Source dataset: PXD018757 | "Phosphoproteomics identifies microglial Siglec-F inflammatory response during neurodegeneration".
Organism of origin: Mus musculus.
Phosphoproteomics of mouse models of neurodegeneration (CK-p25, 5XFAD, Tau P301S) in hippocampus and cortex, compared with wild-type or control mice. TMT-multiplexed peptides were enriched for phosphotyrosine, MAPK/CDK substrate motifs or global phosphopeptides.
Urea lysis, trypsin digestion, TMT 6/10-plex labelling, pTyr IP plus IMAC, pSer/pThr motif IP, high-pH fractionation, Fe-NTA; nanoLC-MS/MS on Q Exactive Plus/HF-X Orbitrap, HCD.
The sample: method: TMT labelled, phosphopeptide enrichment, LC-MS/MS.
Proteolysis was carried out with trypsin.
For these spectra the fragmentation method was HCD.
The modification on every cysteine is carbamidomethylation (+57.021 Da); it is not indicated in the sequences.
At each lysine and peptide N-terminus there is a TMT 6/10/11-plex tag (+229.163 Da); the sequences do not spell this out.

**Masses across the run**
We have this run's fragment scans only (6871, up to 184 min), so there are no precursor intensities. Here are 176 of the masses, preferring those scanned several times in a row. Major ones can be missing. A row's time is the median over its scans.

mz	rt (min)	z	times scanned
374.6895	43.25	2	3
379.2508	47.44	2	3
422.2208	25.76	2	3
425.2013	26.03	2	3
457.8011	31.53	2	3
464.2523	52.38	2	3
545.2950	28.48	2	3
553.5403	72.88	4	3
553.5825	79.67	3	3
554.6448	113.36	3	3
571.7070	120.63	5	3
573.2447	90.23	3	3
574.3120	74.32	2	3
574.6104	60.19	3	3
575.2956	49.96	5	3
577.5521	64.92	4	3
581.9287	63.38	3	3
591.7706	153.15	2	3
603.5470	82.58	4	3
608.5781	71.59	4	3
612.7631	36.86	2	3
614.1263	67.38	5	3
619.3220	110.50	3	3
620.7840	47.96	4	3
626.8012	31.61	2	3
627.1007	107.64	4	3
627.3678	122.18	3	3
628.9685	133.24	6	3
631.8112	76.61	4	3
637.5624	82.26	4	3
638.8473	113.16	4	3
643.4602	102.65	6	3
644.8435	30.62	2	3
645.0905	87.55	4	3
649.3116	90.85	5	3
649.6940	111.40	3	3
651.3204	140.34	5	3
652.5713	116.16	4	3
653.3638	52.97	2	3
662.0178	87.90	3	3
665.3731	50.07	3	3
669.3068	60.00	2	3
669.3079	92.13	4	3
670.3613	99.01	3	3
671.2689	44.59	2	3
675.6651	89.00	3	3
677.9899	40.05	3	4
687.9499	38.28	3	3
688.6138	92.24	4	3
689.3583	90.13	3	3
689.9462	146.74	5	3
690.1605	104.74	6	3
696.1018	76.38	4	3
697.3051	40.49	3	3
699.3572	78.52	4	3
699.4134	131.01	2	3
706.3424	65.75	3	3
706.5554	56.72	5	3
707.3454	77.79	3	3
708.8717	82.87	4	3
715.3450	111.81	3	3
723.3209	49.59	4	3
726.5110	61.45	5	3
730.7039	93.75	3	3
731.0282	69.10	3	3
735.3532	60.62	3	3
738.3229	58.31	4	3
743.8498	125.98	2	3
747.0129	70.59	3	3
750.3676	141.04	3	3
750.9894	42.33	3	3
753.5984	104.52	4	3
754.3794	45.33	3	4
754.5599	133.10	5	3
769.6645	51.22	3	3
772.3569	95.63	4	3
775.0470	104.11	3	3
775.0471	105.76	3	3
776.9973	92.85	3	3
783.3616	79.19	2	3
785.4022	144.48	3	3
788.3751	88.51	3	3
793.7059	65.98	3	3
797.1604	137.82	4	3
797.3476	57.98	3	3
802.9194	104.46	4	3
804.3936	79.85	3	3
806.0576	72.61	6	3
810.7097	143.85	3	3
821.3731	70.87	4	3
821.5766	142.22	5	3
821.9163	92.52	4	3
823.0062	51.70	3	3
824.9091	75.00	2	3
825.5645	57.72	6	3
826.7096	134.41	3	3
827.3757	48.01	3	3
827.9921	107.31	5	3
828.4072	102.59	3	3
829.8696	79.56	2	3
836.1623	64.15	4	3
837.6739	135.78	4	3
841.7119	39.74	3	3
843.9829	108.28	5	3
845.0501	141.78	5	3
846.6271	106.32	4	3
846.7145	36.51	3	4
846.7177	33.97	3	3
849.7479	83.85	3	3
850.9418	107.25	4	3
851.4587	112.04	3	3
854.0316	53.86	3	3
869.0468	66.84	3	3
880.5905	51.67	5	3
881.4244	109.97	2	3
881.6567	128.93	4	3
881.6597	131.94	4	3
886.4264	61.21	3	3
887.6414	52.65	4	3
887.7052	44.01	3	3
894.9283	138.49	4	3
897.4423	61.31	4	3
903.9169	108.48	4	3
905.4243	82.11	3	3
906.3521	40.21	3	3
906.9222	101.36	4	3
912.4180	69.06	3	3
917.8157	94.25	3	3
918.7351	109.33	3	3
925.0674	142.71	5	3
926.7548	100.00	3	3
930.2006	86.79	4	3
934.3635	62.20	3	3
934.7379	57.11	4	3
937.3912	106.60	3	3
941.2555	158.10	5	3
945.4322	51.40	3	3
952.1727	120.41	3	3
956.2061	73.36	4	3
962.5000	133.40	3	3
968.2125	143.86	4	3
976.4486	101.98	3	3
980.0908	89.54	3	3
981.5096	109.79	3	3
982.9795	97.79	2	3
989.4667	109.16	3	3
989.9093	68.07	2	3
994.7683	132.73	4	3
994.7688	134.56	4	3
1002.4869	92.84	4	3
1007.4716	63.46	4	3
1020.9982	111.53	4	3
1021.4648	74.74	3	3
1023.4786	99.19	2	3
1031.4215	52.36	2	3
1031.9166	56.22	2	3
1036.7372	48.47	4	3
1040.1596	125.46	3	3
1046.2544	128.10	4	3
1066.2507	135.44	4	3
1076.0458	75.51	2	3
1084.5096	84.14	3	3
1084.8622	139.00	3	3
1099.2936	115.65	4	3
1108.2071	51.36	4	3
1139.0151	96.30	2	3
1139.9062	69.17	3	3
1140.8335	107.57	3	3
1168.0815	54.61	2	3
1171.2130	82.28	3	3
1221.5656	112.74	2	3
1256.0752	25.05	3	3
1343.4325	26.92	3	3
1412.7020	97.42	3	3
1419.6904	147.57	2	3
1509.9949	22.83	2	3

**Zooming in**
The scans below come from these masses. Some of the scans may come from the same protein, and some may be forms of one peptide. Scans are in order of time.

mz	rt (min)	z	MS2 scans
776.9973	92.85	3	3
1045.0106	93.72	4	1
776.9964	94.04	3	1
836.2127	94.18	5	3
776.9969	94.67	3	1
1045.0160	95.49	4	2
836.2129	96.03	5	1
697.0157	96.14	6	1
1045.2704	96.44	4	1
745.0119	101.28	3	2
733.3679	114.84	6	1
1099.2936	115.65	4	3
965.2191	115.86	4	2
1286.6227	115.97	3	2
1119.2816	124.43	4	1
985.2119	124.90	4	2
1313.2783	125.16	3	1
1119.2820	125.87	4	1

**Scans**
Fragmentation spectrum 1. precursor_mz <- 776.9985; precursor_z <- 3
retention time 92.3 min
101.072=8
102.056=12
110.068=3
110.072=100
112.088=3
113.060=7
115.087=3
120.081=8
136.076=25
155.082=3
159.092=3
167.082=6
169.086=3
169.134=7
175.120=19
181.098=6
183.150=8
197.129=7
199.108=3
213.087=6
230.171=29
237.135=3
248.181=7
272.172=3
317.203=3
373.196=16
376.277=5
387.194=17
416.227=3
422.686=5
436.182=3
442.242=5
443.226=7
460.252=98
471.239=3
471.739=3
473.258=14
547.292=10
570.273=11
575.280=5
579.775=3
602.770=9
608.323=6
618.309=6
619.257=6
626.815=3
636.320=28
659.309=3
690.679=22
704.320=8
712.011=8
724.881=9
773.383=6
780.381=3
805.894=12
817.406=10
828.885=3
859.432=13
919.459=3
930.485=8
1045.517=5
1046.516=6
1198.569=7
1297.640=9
Shortlist: {"SSS(ph)YHVS(ph)M(ox)DLLEDPTSR": "toss-up, 55%", "SS(ph)SYHVS(ph)M(ox)DLLEDPTSR": "toss-up, 40%"}
Protein: Sodium channel protein type 2 subunit alpha (Scn2a, B1AWN6)
Ion assignments (best match):
m/z 110.072: imm(H)
m/z 460.252: y4
m/z 230.171: intact tag
m/z 636.320: b4-H3PO4
m/z 136.076: imm(Y)
m/z 175.120: y1
m/z 387.194: b5-H3PO4(2+)
m/z 473.258: b3-H3PO4
m/z 102.056: imm(E)
m/z 817.406: y7
m/z 930.485: y8
m/z 704.320: y6
m/z 443.226: y4-NH3
m/z 1046.516: y9 13C
m/z 773.383: b5-H3PO4
m/z 181.098: PT-H2O internal
m/z 213.087: DP internal
m/z 575.280: y5
m/z 1045.517: y9
m/z 442.242: y4-H2O
m/z 317.203: b1
m/z 199.108: PT internal
m/z 112.088: imm(R-NH3)
m/z 436.182: b5(2+)
m/z 237.135: HV internal

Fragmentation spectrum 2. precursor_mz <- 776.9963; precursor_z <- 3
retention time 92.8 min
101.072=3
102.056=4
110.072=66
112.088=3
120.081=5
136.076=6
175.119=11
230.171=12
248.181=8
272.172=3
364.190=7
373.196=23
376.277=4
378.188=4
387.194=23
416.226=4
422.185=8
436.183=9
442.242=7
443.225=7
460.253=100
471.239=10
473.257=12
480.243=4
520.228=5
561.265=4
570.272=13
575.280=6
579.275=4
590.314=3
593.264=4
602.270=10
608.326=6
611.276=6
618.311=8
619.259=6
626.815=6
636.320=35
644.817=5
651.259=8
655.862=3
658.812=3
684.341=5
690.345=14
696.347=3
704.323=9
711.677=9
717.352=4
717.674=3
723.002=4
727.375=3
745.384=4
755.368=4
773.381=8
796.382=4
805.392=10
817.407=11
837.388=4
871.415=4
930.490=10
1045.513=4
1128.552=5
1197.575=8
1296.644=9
Shortlist: {"S(ph)SSYHVS(ph)M(ox)DLLEDPTSR": "toss-up, 40%", "SSS(ph)YHVS(ph)M(ox)DLLEDPTSR": "long shot, 35%", "SS(ph)SYHVS(ph)M(ox)DLLEDPTSR": "long shot, 25%"}
Protein: Sodium channel protein type 2 subunit alpha (Scn2a, B1AWN6)
Ion assignments (best match):
m/z 460.253: y4
m/z 110.072: imm(H)
m/z 636.320: b4-H3PO4
m/z 387.194: b5-H3PO4(2+)
m/z 473.257: b3-H3PO4
m/z 230.171: intact tag
m/z 817.407: y7
m/z 175.119: y1
m/z 930.490: y8
m/z 704.323: y6
m/z 436.183: b5(2+)
m/z 773.381: b5-H3PO4
m/z 651.259: b9-H3PO4(2+)
m/z 443.225: y4-NH3
m/z 442.242: y4-H2O
m/z 575.280: y5
m/z 136.076: imm(Y)
m/z 1128.552: y10-CH4SO
m/z 520.228: b7-H3PO4(2+)
m/z 102.056: imm(E)
m/z 1045.513: y9
m/z 112.088: imm(R-NH3)

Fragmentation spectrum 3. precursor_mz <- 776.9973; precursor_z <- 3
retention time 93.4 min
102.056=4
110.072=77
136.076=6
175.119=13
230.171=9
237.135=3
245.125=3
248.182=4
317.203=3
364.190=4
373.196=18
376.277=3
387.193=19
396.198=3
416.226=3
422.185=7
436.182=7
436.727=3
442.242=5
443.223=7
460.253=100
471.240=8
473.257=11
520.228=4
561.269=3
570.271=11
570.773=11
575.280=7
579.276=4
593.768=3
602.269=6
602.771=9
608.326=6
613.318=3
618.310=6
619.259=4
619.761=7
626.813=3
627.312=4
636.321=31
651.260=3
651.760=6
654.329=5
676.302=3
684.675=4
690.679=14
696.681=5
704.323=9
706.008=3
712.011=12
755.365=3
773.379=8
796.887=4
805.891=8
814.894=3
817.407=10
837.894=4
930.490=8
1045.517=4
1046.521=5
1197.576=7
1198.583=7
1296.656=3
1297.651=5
Shortlist: {"SSS(ph)YHVS(ph)M(ox)DLLEDPTSR": "toss-up, 50%", "SS(ph)SYHVS(ph)M(ox)DLLEDPTSR": "toss-up, 45%"}
Protein: Sodium channel protein type 2 subunit alpha (Scn2a, B1AWN6)
Ion assignments (best match):
m/z 460.253: y4
m/z 110.072: imm(H)
m/z 636.321: b4-H3PO4
m/z 387.193: b5-H3PO4(2+)
m/z 175.119: y1
m/z 473.257: b3-H3PO4
m/z 817.407: y7
m/z 704.323: y6
m/z 230.171: intact tag
m/z 773.379: b5-H3PO4
m/z 930.490: y8
m/z 436.182: b5(2+)
m/z 575.280: y5
m/z 443.223: y4-NH3
m/z 136.076: imm(Y)
m/z 442.242: y4-H2O
m/z 102.056: imm(E)
m/z 1045.517: y9
m/z 520.228: b7-H3PO4(2+)
m/z 245.125: y2-NH3
m/z 651.260: b9-H3PO4(2+)
m/z 237.135: HV internal
m/z 317.203: b1
m/z 436.727: b6-H3PO4(2+)

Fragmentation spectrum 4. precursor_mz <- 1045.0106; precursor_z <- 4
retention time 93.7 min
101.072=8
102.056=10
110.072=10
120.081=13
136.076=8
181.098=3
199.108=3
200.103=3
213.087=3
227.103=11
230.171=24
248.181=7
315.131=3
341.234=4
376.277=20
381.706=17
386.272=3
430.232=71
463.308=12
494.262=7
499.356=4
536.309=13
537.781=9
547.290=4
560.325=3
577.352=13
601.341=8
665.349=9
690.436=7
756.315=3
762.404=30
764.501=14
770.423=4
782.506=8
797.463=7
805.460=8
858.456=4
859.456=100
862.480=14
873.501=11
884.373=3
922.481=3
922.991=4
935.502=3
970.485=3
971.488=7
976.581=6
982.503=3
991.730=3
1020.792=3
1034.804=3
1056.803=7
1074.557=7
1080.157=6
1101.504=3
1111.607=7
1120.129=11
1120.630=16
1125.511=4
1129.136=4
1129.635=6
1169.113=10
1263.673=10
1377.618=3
Shortlist: {"RLS(ph)LT(ph)PDPEKGEPPALDPESQGGEAQPPECK": "very likely, 90%"}
Protein: FK506-binding protein 15 (Fkbp15, Q6P9Q6)
Ion assignments:
m/z 859.456: y5
m/z 430.232: y5(2+)
m/z 762.404: y4
m/z 230.171: intact tag
m/z 376.277: y1
m/z 381.706: y4(2+)
m/z 862.480: b5-H3PO4
m/z 536.309: y2
m/z 227.103: PE internal
m/z 1169.113: b17-H3PO4(2+)
m/z 102.056: imm(E)
m/z 537.781: b7-H3PO4(2+)
m/z 665.349: y3
m/z 101.072: imm(Q)
m/z 1111.607: b16-H3PO4(2+)
m/z 971.488: b12(2+)
m/z 1074.557: b7-H3PO4
m/z 494.262: y6(2+)
m/z 770.423: PEKGE internal
m/z 499.356: b2
m/z 341.234: b4-H3PO4(2+)
m/z 386.272: b1
m/z 199.108: PE-CO internal
m/z 315.131: GGEA internal
m/z 200.103: AQ internal
m/z 213.087: PD internal
m/z 970.485: y6-NH3

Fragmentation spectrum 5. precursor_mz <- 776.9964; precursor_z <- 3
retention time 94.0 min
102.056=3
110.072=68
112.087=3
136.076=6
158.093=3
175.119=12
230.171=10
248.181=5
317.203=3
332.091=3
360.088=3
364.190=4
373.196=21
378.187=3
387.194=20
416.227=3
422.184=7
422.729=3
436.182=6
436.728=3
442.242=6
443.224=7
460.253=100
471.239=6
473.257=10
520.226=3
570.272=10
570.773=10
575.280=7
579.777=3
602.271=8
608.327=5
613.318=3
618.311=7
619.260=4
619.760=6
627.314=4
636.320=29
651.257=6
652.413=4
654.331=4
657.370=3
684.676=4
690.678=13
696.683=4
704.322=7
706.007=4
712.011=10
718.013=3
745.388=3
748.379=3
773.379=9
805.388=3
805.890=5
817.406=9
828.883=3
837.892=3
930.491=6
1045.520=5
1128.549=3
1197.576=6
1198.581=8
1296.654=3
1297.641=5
Shortlist: {"SSS(ph)YHVS(ph)M(ox)DLLEDPTSR": "toss-up, 50%", "SS(ph)SYHVS(ph)M(ox)DLLEDPTSR": "toss-up, 45%"}
Protein: Sodium channel protein type 2 subunit alpha (Scn2a, B1AWN6)
Ion assignments (best match):
m/z 460.253: y4
m/z 110.072: imm(H)
m/z 636.320: b4-H3PO4
m/z 387.194: b5-H3PO4(2+)
m/z 175.119: y1
m/z 473.257: b3-H3PO4
m/z 230.171: intact tag
m/z 817.406: y7
m/z 773.379: b5-H3PO4
m/z 704.322: y6
m/z 443.224: y4-NH3
m/z 575.280: y5
m/z 651.257: b9-H3PO4(2+)
m/z 436.182: b5(2+)
m/z 136.076: imm(Y)
m/z 930.491: y8
m/z 442.242: y4-H2O
m/z 1045.520: y9
m/z 1128.549: y10-CH4SO
m/z 520.226: b7-H3PO4(2+)
m/z 102.056: imm(E)
m/z 158.093: y1-NH3
m/z 112.087: imm(R-NH3)
m/z 317.203: b1
m/z 436.728: b6-H3PO4(2+)

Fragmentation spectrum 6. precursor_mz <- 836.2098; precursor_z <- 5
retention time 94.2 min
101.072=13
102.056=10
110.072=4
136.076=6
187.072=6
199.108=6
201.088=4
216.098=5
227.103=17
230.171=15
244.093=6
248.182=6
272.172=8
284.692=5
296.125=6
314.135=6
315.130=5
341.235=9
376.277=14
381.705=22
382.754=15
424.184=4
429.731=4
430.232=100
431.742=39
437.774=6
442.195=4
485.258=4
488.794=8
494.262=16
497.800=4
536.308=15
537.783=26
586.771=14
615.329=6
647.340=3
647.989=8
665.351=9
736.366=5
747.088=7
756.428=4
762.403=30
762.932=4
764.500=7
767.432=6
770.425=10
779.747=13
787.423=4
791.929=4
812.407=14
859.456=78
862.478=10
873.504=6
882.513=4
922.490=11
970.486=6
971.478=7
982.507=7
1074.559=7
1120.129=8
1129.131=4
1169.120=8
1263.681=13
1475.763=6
Same neutral mass as scan 4, in a different charge state and at about the same time. Shared peaks include that scan's y1, y2, y3, y4, y4(2+), y5, y5(2+) and y6(2+).
Shortlist: {"RLS(ph)LT(ph)PDPEKGEPPALDPESQGGEAQPPECK": "very likely, 90%"}
Protein: FK506-binding protein 15 (Fkbp15, Q6P9Q6)
Ion assignments:
m/z 430.232: y5(2+)
m/z 859.456: y5
m/z 431.742: b5-H3PO4(2+)
m/z 762.403: y4
m/z 537.783: b7-H3PO4(2+)
m/z 381.705: y4(2+)
m/z 227.103: PE internal
m/z 494.262: y6(2+)
m/z 536.308: y2
m/z 230.171: intact tag
m/z 376.277: y1
m/z 812.407: b17(3+)
m/z 586.771: b7(2+)
m/z 101.072: imm(Q)
m/z 922.490: b12-H3PO4(2+)
m/z 102.056: imm(E)
m/z 862.478: b5-H3PO4
m/z 770.425: PEKGE internal
m/z 341.235: b4-H3PO4(2+)
m/z 665.351: y3
m/z 647.989: b12(3+)
m/z 1169.120: b17-H3PO4(2+)
m/z 1074.559: b7-H3PO4
m/z 971.478: b12(2+)
m/z 199.108: PE-CO internal
m/z 187.072: GE internal
m/z 970.486: y6-NH3
m/z 296.125: PES-H2O internal
m/z 244.093: GGE internal
m/z 314.135: PES internal
m/z 736.366: b15(3+)
m/z 284.692: b3-H3PO4(2+)
m/z 216.098: SQ internal
m/z 315.130: GGEA internal
m/z 442.195: PESQ internal
m/z 485.258: y6-H2O(2+)
m/z 201.088: EA internal
m/z 647.340: y3-H2O

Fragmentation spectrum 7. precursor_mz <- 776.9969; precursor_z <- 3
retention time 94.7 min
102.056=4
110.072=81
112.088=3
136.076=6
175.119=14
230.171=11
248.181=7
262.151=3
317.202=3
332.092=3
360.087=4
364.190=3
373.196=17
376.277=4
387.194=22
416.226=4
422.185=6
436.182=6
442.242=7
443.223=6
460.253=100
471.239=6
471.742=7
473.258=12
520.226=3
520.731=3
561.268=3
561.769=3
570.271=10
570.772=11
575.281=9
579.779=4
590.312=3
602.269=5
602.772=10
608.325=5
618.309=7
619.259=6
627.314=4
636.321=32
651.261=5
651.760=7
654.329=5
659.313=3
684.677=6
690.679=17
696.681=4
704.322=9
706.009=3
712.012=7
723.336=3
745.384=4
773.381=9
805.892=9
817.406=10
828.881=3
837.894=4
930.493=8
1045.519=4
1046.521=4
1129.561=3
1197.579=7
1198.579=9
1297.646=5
Shortlist: {"SSS(ph)YHVS(ph)M(ox)DLLEDPTSR": "toss-up, 55%", "SS(ph)SYHVS(ph)M(ox)DLLEDPTSR": "toss-up, 40%"}
Protein: Sodium channel protein type 2 subunit alpha (Scn2a, B1AWN6)
Ion assignments (best match):
m/z 460.253: y4
m/z 110.072: imm(H)
m/z 636.321: b4-H3PO4
m/z 387.194: b5-H3PO4(2+)
m/z 175.119: y1
m/z 473.258: b3-H3PO4
m/z 230.171: intact tag
m/z 817.406: y7
m/z 773.381: b5-H3PO4
m/z 575.281: y5
m/z 704.322: y6
m/z 930.493: y8
m/z 651.760: b9-H3PO4(2+) 13C
m/z 442.242: y4-H2O
m/z 443.223: y4-NH3
m/z 136.076: imm(Y)
m/z 436.182: b5(2+)
m/z 651.261: b9-H3PO4(2+)
m/z 1046.521: y9 13C
m/z 1045.519: y9
m/z 102.056: imm(E)
m/z 262.151: y2
m/z 520.731: b7-H3PO4(2+) 13C
m/z 520.226: b7-H3PO4(2+)
m/z 317.202: b1
m/z 112.088: imm(R-NH3)

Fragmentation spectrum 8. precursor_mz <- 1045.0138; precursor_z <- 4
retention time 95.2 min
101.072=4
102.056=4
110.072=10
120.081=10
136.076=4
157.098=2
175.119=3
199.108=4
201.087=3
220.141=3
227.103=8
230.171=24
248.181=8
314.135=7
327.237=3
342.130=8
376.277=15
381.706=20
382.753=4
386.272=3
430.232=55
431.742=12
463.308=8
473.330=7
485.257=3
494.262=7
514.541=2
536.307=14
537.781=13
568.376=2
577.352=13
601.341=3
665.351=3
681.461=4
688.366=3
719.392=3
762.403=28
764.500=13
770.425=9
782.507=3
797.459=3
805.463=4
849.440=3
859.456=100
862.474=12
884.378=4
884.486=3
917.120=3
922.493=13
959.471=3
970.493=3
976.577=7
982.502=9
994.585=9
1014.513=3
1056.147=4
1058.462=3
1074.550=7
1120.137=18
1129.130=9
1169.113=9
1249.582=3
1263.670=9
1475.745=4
Same precursor as scan 4. Recurring here: that scan's y1, y2, y3, y4, y4(2+), y5, y5(2+) and y6(2+).
Shortlist: {"RLS(ph)LT(ph)PDPEKGEPPALDPESQGGEAQPPECK": "very likely, 90%"}
Protein: FK506-binding protein 15 (Fkbp15, Q6P9Q6)
Ion assignments:
m/z 859.456: y5
m/z 430.232: y5(2+)
m/z 762.403: y4
m/z 230.171: intact tag
m/z 381.706: y4(2+)
m/z 376.277: y1
m/z 536.307: y2
m/z 537.781: b7-H3PO4(2+)
m/z 922.493: b12-H3PO4(2+)
m/z 431.742: b5-H3PO4(2+)
m/z 862.474: b5-H3PO4
m/z 1169.113: b17-H3PO4(2+)
m/z 770.425: PEKGE internal
m/z 227.103: PE internal
m/z 342.130: DPE internal
m/z 494.262: y6(2+)
m/z 1074.550: b7-H3PO4
m/z 314.135: PES internal
m/z 199.108: PE-CO internal
m/z 681.461: b4-H3PO4
m/z 101.072: imm(Q)
m/z 102.056: imm(E)
m/z 386.272: b1
m/z 201.087: EA internal
m/z 970.493: y6-NH3
m/z 959.471: b21(3+)
m/z 485.257: y6-H2O(2+)
m/z 665.351: y3
m/z 568.376: b3-H3PO4

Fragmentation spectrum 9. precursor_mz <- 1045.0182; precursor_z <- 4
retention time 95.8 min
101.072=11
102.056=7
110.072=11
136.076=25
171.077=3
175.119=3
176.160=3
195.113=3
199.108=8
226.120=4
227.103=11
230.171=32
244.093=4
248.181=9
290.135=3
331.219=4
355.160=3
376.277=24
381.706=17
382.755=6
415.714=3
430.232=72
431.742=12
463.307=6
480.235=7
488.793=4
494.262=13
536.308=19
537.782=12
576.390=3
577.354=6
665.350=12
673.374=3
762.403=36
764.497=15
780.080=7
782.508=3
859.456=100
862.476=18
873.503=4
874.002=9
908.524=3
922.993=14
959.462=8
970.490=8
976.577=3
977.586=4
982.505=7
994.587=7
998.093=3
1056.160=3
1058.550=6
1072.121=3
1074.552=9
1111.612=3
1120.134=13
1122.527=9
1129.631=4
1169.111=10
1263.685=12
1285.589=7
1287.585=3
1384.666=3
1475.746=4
The same precursor as scan 8. Shared peaks include scan 8's y1, y2, y3, y4, y4(2+), y5, y5(2+) and y6(2+).
Shortlist: {"RLS(ph)LT(ph)PDPEKGEPPALDPESQGGEAQPPECK": "very likely, 90%"}
Protein: FK506-binding protein 15 (Fkbp15, Q6P9Q6)
Ion assignments:
m/z 859.456: y5
m/z 430.232: y5(2+)
m/z 762.403: y4
m/z 230.171: intact tag
m/z 376.277: y1
m/z 536.308: y2
m/z 862.476: b5-H3PO4
m/z 381.706: y4(2+)
m/z 494.262: y6(2+)
m/z 665.350: y3
m/z 537.782: b7-H3PO4(2+)
m/z 431.742: b5-H3PO4(2+)
m/z 227.103: PE internal
m/z 101.072: imm(Q)
m/z 1169.111: b17-H3PO4(2+)
m/z 1074.552: b7-H3PO4
m/z 959.462: b21(3+)
m/z 970.490: y6-NH3
m/z 199.108: PE-CO internal
m/z 102.056: imm(E)
m/z 1058.550: y7
m/z 226.120: QP internal
m/z 244.093: GGE internal
m/z 673.374: EKGE internal
m/z 195.113: PP internal
m/z 1111.612: b16-H3PO4(2+)

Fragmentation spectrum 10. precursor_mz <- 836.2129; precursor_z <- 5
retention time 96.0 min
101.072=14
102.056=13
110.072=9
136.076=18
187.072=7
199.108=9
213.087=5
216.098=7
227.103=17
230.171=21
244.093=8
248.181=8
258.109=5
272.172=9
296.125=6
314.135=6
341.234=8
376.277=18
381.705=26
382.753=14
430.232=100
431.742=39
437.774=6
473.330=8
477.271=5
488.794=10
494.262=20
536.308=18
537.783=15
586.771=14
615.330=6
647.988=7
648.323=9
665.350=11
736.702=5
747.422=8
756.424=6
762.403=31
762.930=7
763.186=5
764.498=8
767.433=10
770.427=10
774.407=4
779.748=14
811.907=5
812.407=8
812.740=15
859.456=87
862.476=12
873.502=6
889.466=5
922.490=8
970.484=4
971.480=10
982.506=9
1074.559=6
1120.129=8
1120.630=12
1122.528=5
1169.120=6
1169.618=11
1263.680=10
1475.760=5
Same neutral mass as scan 8, in a different charge state. The peaks in common include scan 8's y1, y2, y3, y4, y4(2+), y5, y5(2+) and y6(2+).
Shortlist: {"RLS(ph)LT(ph)PDPEKGEPPALDPESQGGEAQPPECK": "very likely, 90%"}
Protein: FK506-binding protein 15 (Fkbp15, Q6P9Q6)
Ion assignments:
m/z 430.232: y5(2+)
m/z 859.456: y5
m/z 431.742: b5-H3PO4(2+)
m/z 762.403: y4
m/z 381.705: y4(2+)
m/z 230.171: intact tag
m/z 494.262: y6(2+)
m/z 376.277: y1
m/z 536.308: y2
m/z 227.103: PE internal
m/z 537.783: b7-H3PO4(2+)
m/z 812.740: b17(3+) 13C
m/z 101.072: imm(Q)
m/z 586.771: b7(2+)
m/z 102.056: imm(E)
m/z 862.476: b5-H3PO4
m/z 1169.618: b17-H3PO4(2+) 13C
m/z 665.350: y3
m/z 770.427: PEKGE internal
m/z 971.480: b12(2+)
m/z 648.323: y3-NH3
m/z 199.108: PE-CO internal
m/z 922.490: b12-H3PO4(2+)
m/z 812.407: b17(3+)
m/z 341.234: b4-H3PO4(2+)
m/z 244.093: GGE internal
m/z 187.072: GE internal
m/z 647.988: b12(3+)
m/z 216.098: SQ internal
m/z 1169.120: b17-H3PO4(2+)
m/z 296.125: PES-H2O internal
m/z 314.135: PES internal
m/z 1074.559: b7-H3PO4
m/z 213.087: PD internal
m/z 258.109: GEA internal
m/z 970.484: y6-NH3

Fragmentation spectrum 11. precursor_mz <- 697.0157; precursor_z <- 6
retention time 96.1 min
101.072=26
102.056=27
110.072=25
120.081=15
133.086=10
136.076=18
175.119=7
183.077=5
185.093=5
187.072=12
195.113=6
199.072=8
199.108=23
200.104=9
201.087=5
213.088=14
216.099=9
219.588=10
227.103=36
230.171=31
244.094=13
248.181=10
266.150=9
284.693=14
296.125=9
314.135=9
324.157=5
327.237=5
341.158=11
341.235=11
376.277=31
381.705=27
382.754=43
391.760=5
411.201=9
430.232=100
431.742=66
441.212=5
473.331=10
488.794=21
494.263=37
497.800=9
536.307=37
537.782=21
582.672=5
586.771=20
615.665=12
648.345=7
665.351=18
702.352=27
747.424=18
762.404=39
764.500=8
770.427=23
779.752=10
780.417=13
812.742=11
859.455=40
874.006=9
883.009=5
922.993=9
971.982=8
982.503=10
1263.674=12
The same neutral mass as scan 9, in a different charge state and at about the same time. Recurring here: scan 9's y1, y2, y3, y4, y4(2+), y5, y5(2+) and y6(2+).
Shortlist: {"RLS(ph)LT(ph)PDPEKGEPPALDPESQGGEAQPPECK": "very likely, 90%"}
Protein: FK506-binding protein 15 (Fkbp15, Q6P9Q6)
Ion assignments:
m/z 430.232: y5(2+)
m/z 431.742: b5-H3PO4(2+)
m/z 859.455: y5
m/z 762.404: y4
m/z 536.307: y2
m/z 494.263: y6(2+)
m/z 227.103: PE internal
m/z 230.171: intact tag
m/z 376.277: y1
m/z 102.056: imm(E)
m/z 381.705: y4(2+)
m/z 101.072: imm(Q)
m/z 770.427: PEKGE internal
m/z 199.108: PE-CO internal
m/z 537.782: b7-H3PO4(2+)
m/z 586.771: b7(2+)
m/z 665.351: y3
m/z 284.693: b3-H3PO4(2+)
m/z 213.088: PD internal
m/z 244.094: GGE internal
m/z 187.072: GE internal
m/z 341.235: b4-H3PO4(2+)
m/z 266.150: PPA internal
m/z 296.125: PES-H2O internal
m/z 314.135: PES internal
m/z 216.099: SQ internal
m/z 200.104: AQ internal
m/z 648.345: b3-H2O
m/z 195.113: PP internal
m/z 324.157: EPP internal
m/z 201.087: EA internal
m/z 183.077: EA-H2O internal
m/z 185.093: PD-CO internal

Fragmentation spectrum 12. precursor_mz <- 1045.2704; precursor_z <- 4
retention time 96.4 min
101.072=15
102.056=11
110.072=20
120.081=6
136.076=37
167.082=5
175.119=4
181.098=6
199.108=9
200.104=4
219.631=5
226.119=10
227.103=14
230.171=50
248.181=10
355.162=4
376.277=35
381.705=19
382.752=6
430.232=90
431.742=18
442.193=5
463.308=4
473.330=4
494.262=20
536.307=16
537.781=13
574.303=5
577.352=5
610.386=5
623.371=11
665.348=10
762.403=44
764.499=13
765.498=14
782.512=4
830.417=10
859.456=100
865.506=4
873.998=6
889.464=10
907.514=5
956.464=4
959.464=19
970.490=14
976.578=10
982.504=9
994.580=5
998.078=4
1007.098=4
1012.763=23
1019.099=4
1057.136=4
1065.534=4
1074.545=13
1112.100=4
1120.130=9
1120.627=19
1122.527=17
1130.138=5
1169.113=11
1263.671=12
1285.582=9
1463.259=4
Shortlist: {"RLS(ph)LT(ph)PDPEKGEPPALDPESQGGEAQPPECK as its M+1 isotope": "very likely, 90%"}
Protein: FK506-binding protein 15 (Fkbp15, Q6P9Q6)
Ion assignments:
m/z 859.456: y5
m/z 430.232: y5(2+)
m/z 230.171: intact tag
m/z 762.403: y4
m/z 376.277: y1
m/z 494.262: y6(2+)
m/z 959.464: b21(3+)
m/z 381.705: y4(2+)
m/z 431.742: b5-H3PO4(2+)
m/z 536.307: y2
m/z 101.072: imm(Q)
m/z 227.103: PE internal
m/z 970.490: y6-NH3
m/z 537.781: b7-H3PO4(2+)
m/z 102.056: imm(E)
m/z 1169.113: b17-H3PO4(2+)
m/z 665.348: y3
m/z 226.119: QP internal
m/z 199.108: PE-CO internal
m/z 442.193: PESQ internal
m/z 200.104: AQ internal

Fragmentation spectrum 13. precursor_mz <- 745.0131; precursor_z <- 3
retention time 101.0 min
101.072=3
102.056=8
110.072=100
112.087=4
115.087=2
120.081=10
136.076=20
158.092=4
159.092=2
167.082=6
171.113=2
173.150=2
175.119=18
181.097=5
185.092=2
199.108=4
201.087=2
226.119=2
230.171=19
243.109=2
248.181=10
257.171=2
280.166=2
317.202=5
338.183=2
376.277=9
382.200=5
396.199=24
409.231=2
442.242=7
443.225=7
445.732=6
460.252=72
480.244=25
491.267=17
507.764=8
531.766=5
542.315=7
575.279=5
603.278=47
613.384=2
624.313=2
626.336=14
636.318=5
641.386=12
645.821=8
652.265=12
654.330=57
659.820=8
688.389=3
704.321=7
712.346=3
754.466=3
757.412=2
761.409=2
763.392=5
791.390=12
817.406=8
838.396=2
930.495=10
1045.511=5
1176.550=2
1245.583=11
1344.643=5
Shortlist: {"SSSYHVS(ph)MDLLEDPTSR": "near certain, 99%"}
Protein: Sodium channel protein type 2 subunit alpha (Scn2a, B1AWN6)
Ion assignments:
m/z 110.072: imm(H)
m/z 460.252: y4
m/z 654.330: b4
m/z 603.278: b9-H3PO4(2+)
m/z 480.244: b7-H3PO4(2+)
m/z 396.199: b5(2+)
m/z 136.076: imm(Y)
m/z 230.171: intact tag
m/z 175.119: y1
m/z 491.267: b3
m/z 626.336: a4
m/z 652.265: b9(2+)
m/z 791.390: b5
m/z 1245.583: y11-H3PO4
m/z 930.495: y8
m/z 659.820: b10-H3PO4(2+)
m/z 817.406: y7
m/z 102.056: imm(E)
m/z 704.321: y6
m/z 442.242: y4-H2O
m/z 443.225: y4-NH3
m/z 445.732: b6(2+)
m/z 1344.643: y12-H3PO4
m/z 636.318: b4-H2O
m/z 1045.511: y9
m/z 181.097: PT-H2O internal
m/z 317.202: b1
m/z 575.279: y5
m/z 763.392: a5
m/z 112.087: imm(R-NH3)
m/z 158.092: y1-NH3
m/z 199.108: PT internal
m/z 712.346: precursor-H3PO4(3+)
m/z 838.396: b13-H3PO4(2+)
m/z 1176.550: y10
m/z 171.113: PT-CO internal

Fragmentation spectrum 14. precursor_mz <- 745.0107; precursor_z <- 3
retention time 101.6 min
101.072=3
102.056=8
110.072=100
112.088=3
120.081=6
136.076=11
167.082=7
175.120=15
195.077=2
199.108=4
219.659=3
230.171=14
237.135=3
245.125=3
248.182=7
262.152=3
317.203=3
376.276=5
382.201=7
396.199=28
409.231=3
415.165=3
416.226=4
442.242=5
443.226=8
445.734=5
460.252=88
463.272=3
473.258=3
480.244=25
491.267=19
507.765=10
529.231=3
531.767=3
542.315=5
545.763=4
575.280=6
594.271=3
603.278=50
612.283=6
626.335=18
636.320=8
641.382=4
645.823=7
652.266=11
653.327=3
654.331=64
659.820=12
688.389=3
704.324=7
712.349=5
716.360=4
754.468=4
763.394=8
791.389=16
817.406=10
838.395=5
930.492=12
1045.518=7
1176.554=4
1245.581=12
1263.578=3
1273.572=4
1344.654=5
The same precursor as scan 13. Recurring here: that scan's y1, y4, y5, y6, y7, y8, y9 and y10.
Shortlist: {"SSSYHVS(ph)MDLLEDPTSR": "near certain, 99%"}
Protein: Sodium channel protein type 2 subunit alpha (Scn2a, B1AWN6)
Ion assignments:
m/z 110.072: imm(H)
m/z 460.252: y4
m/z 654.331: b4
m/z 603.278: b9-H3PO4(2+)
m/z 396.199: b5(2+)
m/z 480.244: b7-H3PO4(2+)
m/z 491.267: b3
m/z 626.335: a4
m/z 791.389: b5
m/z 175.120: y1
m/z 230.171: intact tag
m/z 1245.581: y11-H3PO4
m/z 659.820: b10-H3PO4(2+)
m/z 930.492: y8
m/z 652.266: b9(2+)
m/z 136.076: imm(Y)
m/z 817.406: y7
m/z 443.226: y4-NH3
m/z 102.056: imm(E)
m/z 763.394: a5
m/z 636.320: b4-H2O
m/z 1045.518: y9
m/z 704.324: y6
m/z 575.280: y5
m/z 712.349: precursor-H3PO4(3+)
m/z 1344.654: y12-H3PO4
m/z 442.242: y4-H2O
m/z 445.734: b6(2+)
m/z 838.395: b13-H3PO4(2+)
m/z 1176.554: y10
m/z 545.763: b8-H3PO4(2+)
m/z 199.108: PT internal
m/z 716.360: b11-H3PO4(2+)
m/z 317.203: b1
m/z 112.088: imm(R-NH3)
m/z 237.135: HV internal
m/z 262.152: y2
m/z 463.272: a3
m/z 473.258: b3-H2O
m/z 529.231: b7(2+)
m/z 245.125: y2-NH3

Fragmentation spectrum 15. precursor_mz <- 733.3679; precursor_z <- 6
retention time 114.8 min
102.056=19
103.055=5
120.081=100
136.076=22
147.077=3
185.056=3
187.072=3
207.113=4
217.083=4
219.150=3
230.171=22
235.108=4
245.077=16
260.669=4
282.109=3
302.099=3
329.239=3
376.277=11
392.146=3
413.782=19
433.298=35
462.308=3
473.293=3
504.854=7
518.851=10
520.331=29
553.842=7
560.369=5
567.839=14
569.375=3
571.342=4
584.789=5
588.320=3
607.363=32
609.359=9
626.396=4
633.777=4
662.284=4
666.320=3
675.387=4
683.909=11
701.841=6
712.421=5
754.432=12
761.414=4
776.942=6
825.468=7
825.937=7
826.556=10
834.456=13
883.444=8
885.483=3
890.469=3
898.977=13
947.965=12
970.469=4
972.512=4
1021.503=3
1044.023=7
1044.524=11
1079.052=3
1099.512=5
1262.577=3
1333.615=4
Shortlist: {"VKAS(ph)PITNDGEDEFVPSDGLDKDEY(ph)AFSSGK as its M+1 isotope": "likely, 70%", "VKAS(ph)PITNDGEDEFVPS(ph)DGLDKDEYAFSSGK as its M+1 isotope": "long shot, 30%"}
Protein: DNA topoisomerase 2-beta (Top2b, Q64511)
Ion assignments (best match):
m/z 120.081: imm(F)
m/z 433.298: y2
m/z 607.363: y4
m/z 520.331: y3
m/z 136.076: imm(Y)
m/z 230.171: intact tag
m/z 102.056: imm(E)
m/z 413.782: b4-H3PO4(2+)
m/z 245.077: ED internal
m/z 567.839: b6(2+)
m/z 898.977: b13-H3PO4(2+)
m/z 834.456: b12-H3PO4(2+)
m/z 754.432: y5
m/z 947.965: b13(2+)
m/z 376.277: y1
m/z 683.909: b9-H3PO4(2+)
m/z 826.556: b4-H3PO4
m/z 518.851: b6-H3PO4(2+)
m/z 609.359: b7-H2O(2+)
m/z 883.444: b12(2+)
m/z 825.937: b11(2+)
m/z 825.468: y6
m/z 776.942: b11-H3PO4(2+)
m/z 712.421: b10-H3PO4(2+)
m/z 761.414: b10(2+)
m/z 207.113: FS-CO internal
m/z 626.396: b8-H3PO4(2+)
m/z 675.387: b8(2+)
m/z 235.108: FS internal
m/z 217.083: ED-CO internal
m/z 260.669: y3(2+)
m/z 972.512: b14-H3PO4(2+)
m/z 473.293: DK internal
m/z 462.308: b5-H3PO4(2+)
m/z 302.099: DGE internal
m/z 569.375: b7-H3PO4(2+)
m/z 1021.503: b14(2+)
m/z 392.146: DEF internal
m/z 588.320: DKD internal
m/z 187.072: GE internal
m/z 329.239: b1

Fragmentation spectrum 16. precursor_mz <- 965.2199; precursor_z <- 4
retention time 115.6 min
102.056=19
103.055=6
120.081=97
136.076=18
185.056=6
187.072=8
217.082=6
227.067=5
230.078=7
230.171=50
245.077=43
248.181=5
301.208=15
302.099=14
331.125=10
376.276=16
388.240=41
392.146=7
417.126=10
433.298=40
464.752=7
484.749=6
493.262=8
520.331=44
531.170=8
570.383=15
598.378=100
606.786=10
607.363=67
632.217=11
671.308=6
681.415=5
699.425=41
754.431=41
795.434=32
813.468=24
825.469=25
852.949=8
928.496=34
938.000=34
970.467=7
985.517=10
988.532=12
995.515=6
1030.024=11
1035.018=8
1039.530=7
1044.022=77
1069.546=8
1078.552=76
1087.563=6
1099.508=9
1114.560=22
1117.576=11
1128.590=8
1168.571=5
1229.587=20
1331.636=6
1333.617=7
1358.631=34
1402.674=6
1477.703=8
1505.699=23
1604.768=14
Shortlist: {"ASPITNDGEDEFVPS(ph)DGLDKDEYAFSSGK": "near certain, 99%"}
Protein: DNA topoisomerase 2-beta (Top2b, Q64511)
Ion assignments:
m/z 598.378: b4
m/z 120.081: imm(F)
m/z 1078.552: y16-H3PO4(2+)
m/z 607.363: y4
m/z 230.171: intact tag
m/z 520.331: y3
m/z 245.077: ED internal
m/z 388.240: b2
m/z 699.425: b5
m/z 754.431: y5
m/z 433.298: y2
m/z 1358.631: b11
m/z 928.496: b7
m/z 938.000: y13(2+)
m/z 795.434: y10(2+)
m/z 825.469: y6
m/z 813.468: b6
m/z 1505.699: b12
m/z 1114.560: b9
m/z 1229.587: b10
m/z 102.056: imm(E)
m/z 136.076: imm(Y)
m/z 376.276: y1
m/z 570.383: a4
m/z 301.208: b1
m/z 1604.768: b13
m/z 302.099: DGE internal
m/z 988.532: y7
m/z 1030.024: y15-H3PO4(2+)
m/z 1117.576: y8
m/z 985.517: b8
m/z 331.125: TND internal
m/z 417.126: DGED internal
m/z 852.949: y11(2+)
m/z 187.072: GE internal
m/z 1477.703: a12
m/z 230.078: ND internal
m/z 392.146: DEF internal
m/z 995.515: y14(2+)
m/z 217.082: ED-CO internal
m/z 681.415: b5-H2O
m/z 1168.571: y17-NH3(2+)
m/z 227.067: ED-H2O internal

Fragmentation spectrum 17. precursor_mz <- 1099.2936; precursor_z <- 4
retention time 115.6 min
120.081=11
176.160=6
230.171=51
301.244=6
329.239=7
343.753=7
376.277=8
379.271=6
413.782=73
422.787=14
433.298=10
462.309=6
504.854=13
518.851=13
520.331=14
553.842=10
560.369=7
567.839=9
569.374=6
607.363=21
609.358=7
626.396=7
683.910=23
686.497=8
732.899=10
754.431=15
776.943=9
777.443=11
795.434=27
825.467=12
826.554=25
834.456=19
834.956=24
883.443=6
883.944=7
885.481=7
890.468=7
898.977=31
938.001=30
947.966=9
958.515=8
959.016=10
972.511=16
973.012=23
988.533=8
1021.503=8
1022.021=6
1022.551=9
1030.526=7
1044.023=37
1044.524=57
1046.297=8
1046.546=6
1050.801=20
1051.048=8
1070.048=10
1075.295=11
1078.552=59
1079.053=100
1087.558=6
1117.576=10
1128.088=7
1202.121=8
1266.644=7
Relative to scan 16, this peptide measures about 536.29 Da heavier. Shared peaks include scan 16's y3, y4, y5, y6, y7, y8, y10(2+) and y13(2+).
Shortlist: {"VKAS(ph)PITNDGEDEFVPS(ph)DGLDKDEYAFSSGK": "near certain, 99%"}
Protein: DNA topoisomerase 2-beta (Top2b, Q64511)
Ion assignments:
m/z 1079.053: y16-H3PO4(2+) 13C
m/z 413.782: b4-H3PO4(2+)
m/z 1078.552: y16-H3PO4(2+)
m/z 230.171: intact tag
m/z 898.977: b13-H3PO4(2+)
m/z 938.001: y13(2+)
m/z 795.434: y10(2+)
m/z 826.554: b4-H3PO4
m/z 834.956: b12-H3PO4(2+) 13C
m/z 973.012: b14-H3PO4(2+) 13C
m/z 683.910: b9-H3PO4(2+)
m/z 607.363: y4
m/z 834.456: b12-H3PO4(2+)
m/z 972.511: b14-H3PO4(2+)
m/z 754.431: y5
m/z 520.331: y3
m/z 518.851: b6-H3PO4(2+)
m/z 825.467: y6
m/z 777.443: b11-H3PO4(2+) 13C
m/z 120.081: imm(F)
m/z 1117.576: y8
m/z 433.298: y2
m/z 732.899: b9(2+)
m/z 947.966: b13(2+)
m/z 776.943: b11-H3PO4(2+)
m/z 567.839: b6(2+)
m/z 1021.503: b14(2+)
m/z 988.533: y7
m/z 686.497: b2
m/z 376.277: y1
m/z 626.396: b8-H3PO4(2+)
m/z 329.239: b1
m/z 883.944: b12(2+) 13C
m/z 343.753: b2(2+)
m/z 609.358: b7-H2O(2+)
m/z 1128.088: y17-H3PO4(2+)
m/z 379.271: b3(2+)
m/z 569.374: b7-H3PO4(2+)
m/z 301.244: a1
m/z 883.443: b12(2+)
m/z 462.309: b5-H3PO4(2+)

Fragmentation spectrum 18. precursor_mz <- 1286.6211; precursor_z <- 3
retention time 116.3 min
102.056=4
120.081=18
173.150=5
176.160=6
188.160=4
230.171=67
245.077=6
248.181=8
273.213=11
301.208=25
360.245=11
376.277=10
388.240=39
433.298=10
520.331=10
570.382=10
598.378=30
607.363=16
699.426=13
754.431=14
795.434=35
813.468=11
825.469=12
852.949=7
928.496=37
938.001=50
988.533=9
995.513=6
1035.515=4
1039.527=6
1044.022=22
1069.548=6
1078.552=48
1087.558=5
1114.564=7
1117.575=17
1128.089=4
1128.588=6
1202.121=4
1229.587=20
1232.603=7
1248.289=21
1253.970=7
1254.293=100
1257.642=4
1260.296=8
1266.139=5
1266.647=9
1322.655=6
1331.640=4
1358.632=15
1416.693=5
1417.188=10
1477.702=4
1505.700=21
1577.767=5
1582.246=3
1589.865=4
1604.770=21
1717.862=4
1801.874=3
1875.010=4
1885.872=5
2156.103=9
The same neutral mass as scan 16, at another charge. Recurring here: scan 16's y5, y6, y7, y8, y10(2+), y11(2+), y13(2+) and y14(2+).
Shortlist: {"ASPITNDGEDEFVPS(ph)DGLDKDEYAFSSGK": "near certain, 99%"}
Protein: DNA topoisomerase 2-beta (Top2b, Q64511)
Ion assignments:
m/z 230.171: intact tag
m/z 938.001: y13(2+)
m/z 1078.552: y16-H3PO4(2+)
m/z 388.240: b2
m/z 928.496: b7
m/z 795.434: y10(2+)
m/z 598.378: b4
m/z 301.208: b1
m/z 1505.700: b12
m/z 1604.770: b13
m/z 1229.587: b10
m/z 120.081: imm(F)
m/z 1117.575: y8
m/z 607.363: y4
m/z 1358.632: b11
m/z 754.431: y5
m/z 699.426: b5
m/z 825.469: y6
m/z 273.213: a1
m/z 360.245: a2
m/z 813.468: b6
m/z 520.331: y3
m/z 433.298: y2
m/z 1417.188: y22-H3PO4(2+) 13C
m/z 570.382: a4
m/z 376.277: y1
m/z 988.533: y7
m/z 1266.647: y19-H3PO4(2+) 13C
m/z 2156.103: y16-H3PO4
m/z 1232.603: y9
m/z 1114.564: b9
m/z 852.949: y11(2+)
m/z 245.077: ED internal
m/z 1128.588: y17-H3PO4(2+) 13C
m/z 995.513: y14(2+)
m/z 1885.872: b16-H3PO4
m/z 1416.693: y22-H3PO4(2+)
m/z 1266.139: y19-H3PO4(2+)
m/z 1477.702: a12
m/z 1875.010: y13
m/z 102.056: imm(E)
m/z 1589.865: y10
m/z 1128.089: y17-H3PO4(2+)

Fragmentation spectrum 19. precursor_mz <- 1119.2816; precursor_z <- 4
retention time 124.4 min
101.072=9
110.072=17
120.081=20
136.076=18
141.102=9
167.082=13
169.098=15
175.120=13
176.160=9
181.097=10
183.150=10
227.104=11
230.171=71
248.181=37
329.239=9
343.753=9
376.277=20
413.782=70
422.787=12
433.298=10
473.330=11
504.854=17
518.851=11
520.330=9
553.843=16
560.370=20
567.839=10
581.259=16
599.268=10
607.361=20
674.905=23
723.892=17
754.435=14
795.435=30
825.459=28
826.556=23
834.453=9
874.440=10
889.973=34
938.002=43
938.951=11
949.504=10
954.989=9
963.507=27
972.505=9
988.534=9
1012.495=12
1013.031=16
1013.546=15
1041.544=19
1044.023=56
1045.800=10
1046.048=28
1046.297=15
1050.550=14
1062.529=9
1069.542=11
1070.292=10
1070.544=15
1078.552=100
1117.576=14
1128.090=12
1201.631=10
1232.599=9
Compared with scan 17, the neutral mass is about 79.95 Da heavier. The peaks in common include that scan's y2, y3, y4, y5, y7, y8, y10(2+) and y13(2+).
Shortlist: {"VKAS(ph)PIT(ph)NDGEDEFVPS(ph)DGLDKDEYAFSSGK": "near certain, 98%"}
Protein: DNA topoisomerase 2-beta (Top2b, Q64511)
Ion assignments:
m/z 1078.552: y16-H3PO4(2+)
m/z 230.171: intact tag
m/z 413.782: b4-H3PO4(2+)
m/z 938.002: y13(2+)
m/z 795.435: y10(2+)
m/z 826.556: b4-H3PO4
m/z 120.081: imm(F)
m/z 607.361: y4
m/z 376.277: y1
m/z 136.076: imm(Y)
m/z 723.892: b9-H3PO4(2+)
m/z 1117.576: y8
m/z 754.435: y5
m/z 1128.090: y17-H3PO4(2+)
m/z 1012.495: b14-H3PO4(2+)
m/z 518.851: b6-H3PO4(2+)
m/z 1201.631: y18-H3PO4(2+)
m/z 433.298: y2
m/z 874.440: b12-H3PO4(2+)
m/z 567.839: b6(2+)
m/z 1232.599: y9
m/z 520.330: y3
m/z 343.753: b2(2+)
m/z 329.239: b1
m/z 988.534: y7

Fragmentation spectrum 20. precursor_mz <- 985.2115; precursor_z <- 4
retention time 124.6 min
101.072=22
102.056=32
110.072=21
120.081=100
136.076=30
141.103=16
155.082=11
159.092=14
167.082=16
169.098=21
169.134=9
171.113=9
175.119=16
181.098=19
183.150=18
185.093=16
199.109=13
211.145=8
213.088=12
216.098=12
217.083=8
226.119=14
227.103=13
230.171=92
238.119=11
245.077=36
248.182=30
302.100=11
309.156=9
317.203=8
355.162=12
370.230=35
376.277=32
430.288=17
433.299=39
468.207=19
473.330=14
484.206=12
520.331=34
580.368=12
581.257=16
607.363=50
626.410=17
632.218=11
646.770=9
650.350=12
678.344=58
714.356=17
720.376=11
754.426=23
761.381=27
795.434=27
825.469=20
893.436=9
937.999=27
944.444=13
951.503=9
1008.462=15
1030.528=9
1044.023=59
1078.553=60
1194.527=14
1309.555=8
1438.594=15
Relative to scan 16, this peptide measures about 79.97 Da heavier. Recurring here: scan 16's y1, y2, y3, y4, y5, y6, y10(2+) and y13(2+). Shifted by that mass: that scan's b2 to 468.207, b4 to 678.344, b6 to 893.436, b7 to 1008.462, b9 to 1194.527.
Shortlist: {"AS(ph)PITNDGEDEFVPS(ph)DGLDKDEYAFSSGK": "near certain, 99%"}
Protein: DNA topoisomerase 2-beta (Top2b, Q64511)
Ion assignments:
m/z 120.081: imm(F)
m/z 230.171: intact tag
m/z 1078.553: y16-H3PO4(2+)
m/z 678.344: b4
m/z 607.363: y4
m/z 433.299: y2
m/z 245.077: ED internal
m/z 370.230: b2-H3PO4
m/z 520.331: y3
m/z 102.056: imm(E)
m/z 376.277: y1
m/z 136.076: imm(Y)
m/z 795.434: y10(2+)
m/z 937.999: y13(2+)
m/z 761.381: b5-H2O
m/z 754.426: y5
m/z 825.469: y6
m/z 468.207: b2
m/z 183.150: PI-CO internal
m/z 1008.462: b7
m/z 1438.594: b11
m/z 1194.527: b9
m/z 650.350: a4
m/z 580.368: b4-H3PO4
m/z 216.098: TN internal
m/z 302.100: DGE internal
m/z 893.436: b6
m/z 171.113: GL internal
m/z 217.083: ED-CO internal
m/z 1309.555: b10
m/z 211.145: PI internal

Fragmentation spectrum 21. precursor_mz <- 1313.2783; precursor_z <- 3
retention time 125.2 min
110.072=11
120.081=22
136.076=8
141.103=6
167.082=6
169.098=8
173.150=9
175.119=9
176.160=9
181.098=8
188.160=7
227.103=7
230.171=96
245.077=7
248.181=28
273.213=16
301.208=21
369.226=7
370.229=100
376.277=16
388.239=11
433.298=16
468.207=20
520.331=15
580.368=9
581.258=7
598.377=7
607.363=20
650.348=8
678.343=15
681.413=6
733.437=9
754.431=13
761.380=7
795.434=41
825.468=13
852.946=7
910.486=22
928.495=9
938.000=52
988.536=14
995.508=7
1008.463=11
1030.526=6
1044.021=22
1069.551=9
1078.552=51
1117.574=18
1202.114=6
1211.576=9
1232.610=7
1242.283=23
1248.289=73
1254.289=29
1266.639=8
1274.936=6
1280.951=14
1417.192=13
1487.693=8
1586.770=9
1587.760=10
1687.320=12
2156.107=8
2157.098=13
The same neutral mass as scan 20, at another charge. Recurring here: scan 20's y1, y2, y3, y4, y5, y6, y10(2+) and y13(2+).
Shortlist: {"AS(ph)PITNDGEDEFVPS(ph)DGLDKDEYAFSSGK": "near certain, 99%"}
Protein: DNA topoisomerase 2-beta (Top2b, Q64511)
Ion assignments:
m/z 370.229: b2-H3PO4
m/z 230.171: intact tag
m/z 938.000: y13(2+)
m/z 1078.552: y16-H3PO4(2+)
m/z 795.434: y10(2+)
m/z 120.081: imm(F)
m/z 910.486: b7-H3PO4
m/z 301.208: b1
m/z 607.363: y4
m/z 468.207: b2
m/z 1117.574: y8
m/z 376.277: y1
m/z 433.298: y2
m/z 273.213: a1
m/z 520.331: y3
m/z 678.343: b4
m/z 988.536: y7
m/z 2157.098: y16-H3PO4 13C
m/z 754.431: y5
m/z 825.468: y6
m/z 1008.463: b7
m/z 1587.760: b13-H3PO4 13C
m/z 1211.576: b10-H3PO4
m/z 1586.770: b13-H3PO4
m/z 580.368: b4-H3PO4
m/z 1487.693: b12-H3PO4
m/z 136.076: imm(Y)
m/z 650.348: a4
m/z 2156.107: y16-H3PO4
m/z 1232.610: y9
m/z 761.380: b5-H2O
m/z 245.077: ED internal
m/z 995.508: y14(2+)
m/z 852.946: y11(2+)
m/z 681.413: b5-H3PO4

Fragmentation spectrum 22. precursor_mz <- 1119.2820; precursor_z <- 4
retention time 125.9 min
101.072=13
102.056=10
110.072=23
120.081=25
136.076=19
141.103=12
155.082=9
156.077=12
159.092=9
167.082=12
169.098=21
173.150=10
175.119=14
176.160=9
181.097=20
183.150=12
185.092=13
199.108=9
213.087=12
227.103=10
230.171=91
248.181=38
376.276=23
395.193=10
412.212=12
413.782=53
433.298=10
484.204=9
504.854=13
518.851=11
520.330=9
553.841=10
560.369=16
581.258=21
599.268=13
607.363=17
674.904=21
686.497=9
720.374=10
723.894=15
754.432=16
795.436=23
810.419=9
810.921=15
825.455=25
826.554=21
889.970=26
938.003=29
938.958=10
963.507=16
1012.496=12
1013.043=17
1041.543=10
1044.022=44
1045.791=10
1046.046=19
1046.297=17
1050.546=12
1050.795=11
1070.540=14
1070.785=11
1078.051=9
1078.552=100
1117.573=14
Same precursor as scan 19. Shared peaks include scan 19's y1, y2, y3, y4, y5, y8, y10(2+) and y13(2+).
Shortlist: {"VKAS(ph)PIT(ph)NDGEDEFVPS(ph)DGLDKDEYAFSSGK": "near certain, 98%"}
Protein: DNA topoisomerase 2-beta (Top2b, Q64511)
Ion assignments:
m/z 1078.552: y16-H3PO4(2+)
m/z 230.171: intact tag
m/z 413.782: b4-H3PO4(2+)
m/z 938.003: y13(2+)
m/z 120.081: imm(F)
m/z 376.276: y1
m/z 795.436: y10(2+)
m/z 826.554: b4-H3PO4
m/z 136.076: imm(Y)
m/z 607.363: y4
m/z 754.432: y5
m/z 723.894: b9-H3PO4(2+)
m/z 1117.573: y8
m/z 1012.496: b14-H3PO4(2+)
m/z 518.851: b6-H3PO4(2+)
m/z 938.958: b13-H3PO4(2+)
m/z 102.056: imm(E)
m/z 433.298: y2
m/z 686.497: b2
m/z 520.330: y3

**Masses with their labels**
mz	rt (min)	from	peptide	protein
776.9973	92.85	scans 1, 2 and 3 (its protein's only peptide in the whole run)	SSS(ph)YHVS(ph)M(ox)DLLEDPTSR (site uncertain)	Scn2a (rests on one peptide)
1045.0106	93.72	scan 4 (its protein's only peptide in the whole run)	RLS(ph)LT(ph)PDPEKGEPPALDPESQGGEAQPPECK	Fkbp15 (rests on one peptide)
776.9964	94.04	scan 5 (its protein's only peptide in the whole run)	SSS(ph)YHVS(ph)M(ox)DLLEDPTSR (site uncertain)	Scn2a (rests on one peptide)
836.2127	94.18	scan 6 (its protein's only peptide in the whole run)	RLS(ph)LT(ph)PDPEKGEPPALDPESQGGEAQPPECK	Fkbp15 (rests on one peptide)
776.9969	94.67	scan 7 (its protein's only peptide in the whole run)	SSS(ph)YHVS(ph)M(ox)DLLEDPTSR (site uncertain)	Scn2a (rests on one peptide)
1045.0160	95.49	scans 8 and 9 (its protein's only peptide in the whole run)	RLS(ph)LT(ph)PDPEKGEPPALDPESQGGEAQPPECK	Fkbp15 (rests on one peptide)
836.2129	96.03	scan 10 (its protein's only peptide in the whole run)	RLS(ph)LT(ph)PDPEKGEPPALDPESQGGEAQPPECK	Fkbp15 (rests on one peptide)
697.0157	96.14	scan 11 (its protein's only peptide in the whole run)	RLS(ph)LT(ph)PDPEKGEPPALDPESQGGEAQPPECK	Fkbp15 (rests on one peptide)
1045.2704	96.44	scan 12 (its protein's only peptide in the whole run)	RLS(ph)LT(ph)PDPEKGEPPALDPESQGGEAQPPECK as its M+1 isotope	Fkbp15 (rests on one peptide)
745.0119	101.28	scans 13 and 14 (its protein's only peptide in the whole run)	SSSYHVS(ph)MDLLEDPTSR	Scn2a (rests on one peptide)
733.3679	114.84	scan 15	VKAS(ph)PITNDGEDEFVPSDGLDKDEY(ph)AFSSGK as its M+1 isotope (site uncertain)	Top2b
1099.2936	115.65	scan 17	VKAS(ph)PITNDGEDEFVPS(ph)DGLDKDEYAFSSGK	Top2b
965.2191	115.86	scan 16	ASPITNDGEDEFVPS(ph)DGLDKDEYAFSSGK	Top2b
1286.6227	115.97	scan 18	ASPITNDGEDEFVPS(ph)DGLDKDEYAFSSGK	Top2b
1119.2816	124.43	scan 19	VKAS(ph)PIT(ph)NDGEDEFVPS(ph)DGLDKDEYAFSSGK	Top2b
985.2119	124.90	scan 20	AS(ph)PITNDGEDEFVPS(ph)DGLDKDEYAFSSGK	Top2b
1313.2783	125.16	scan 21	AS(ph)PITNDGEDEFVPS(ph)DGLDKDEYAFSSGK	Top2b
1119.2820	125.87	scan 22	VKAS(ph)PIT(ph)NDGEDEFVPS(ph)DGLDKDEYAFSSGK	Top2b

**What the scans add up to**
- Scans 15, 16, 17, 18, 19, 20, 21 and 22: 2 peptides of DNA topoisomerase 2-beta (Top2b, Q64511). These scans cover residues 1384-1414 of its 1612 residues.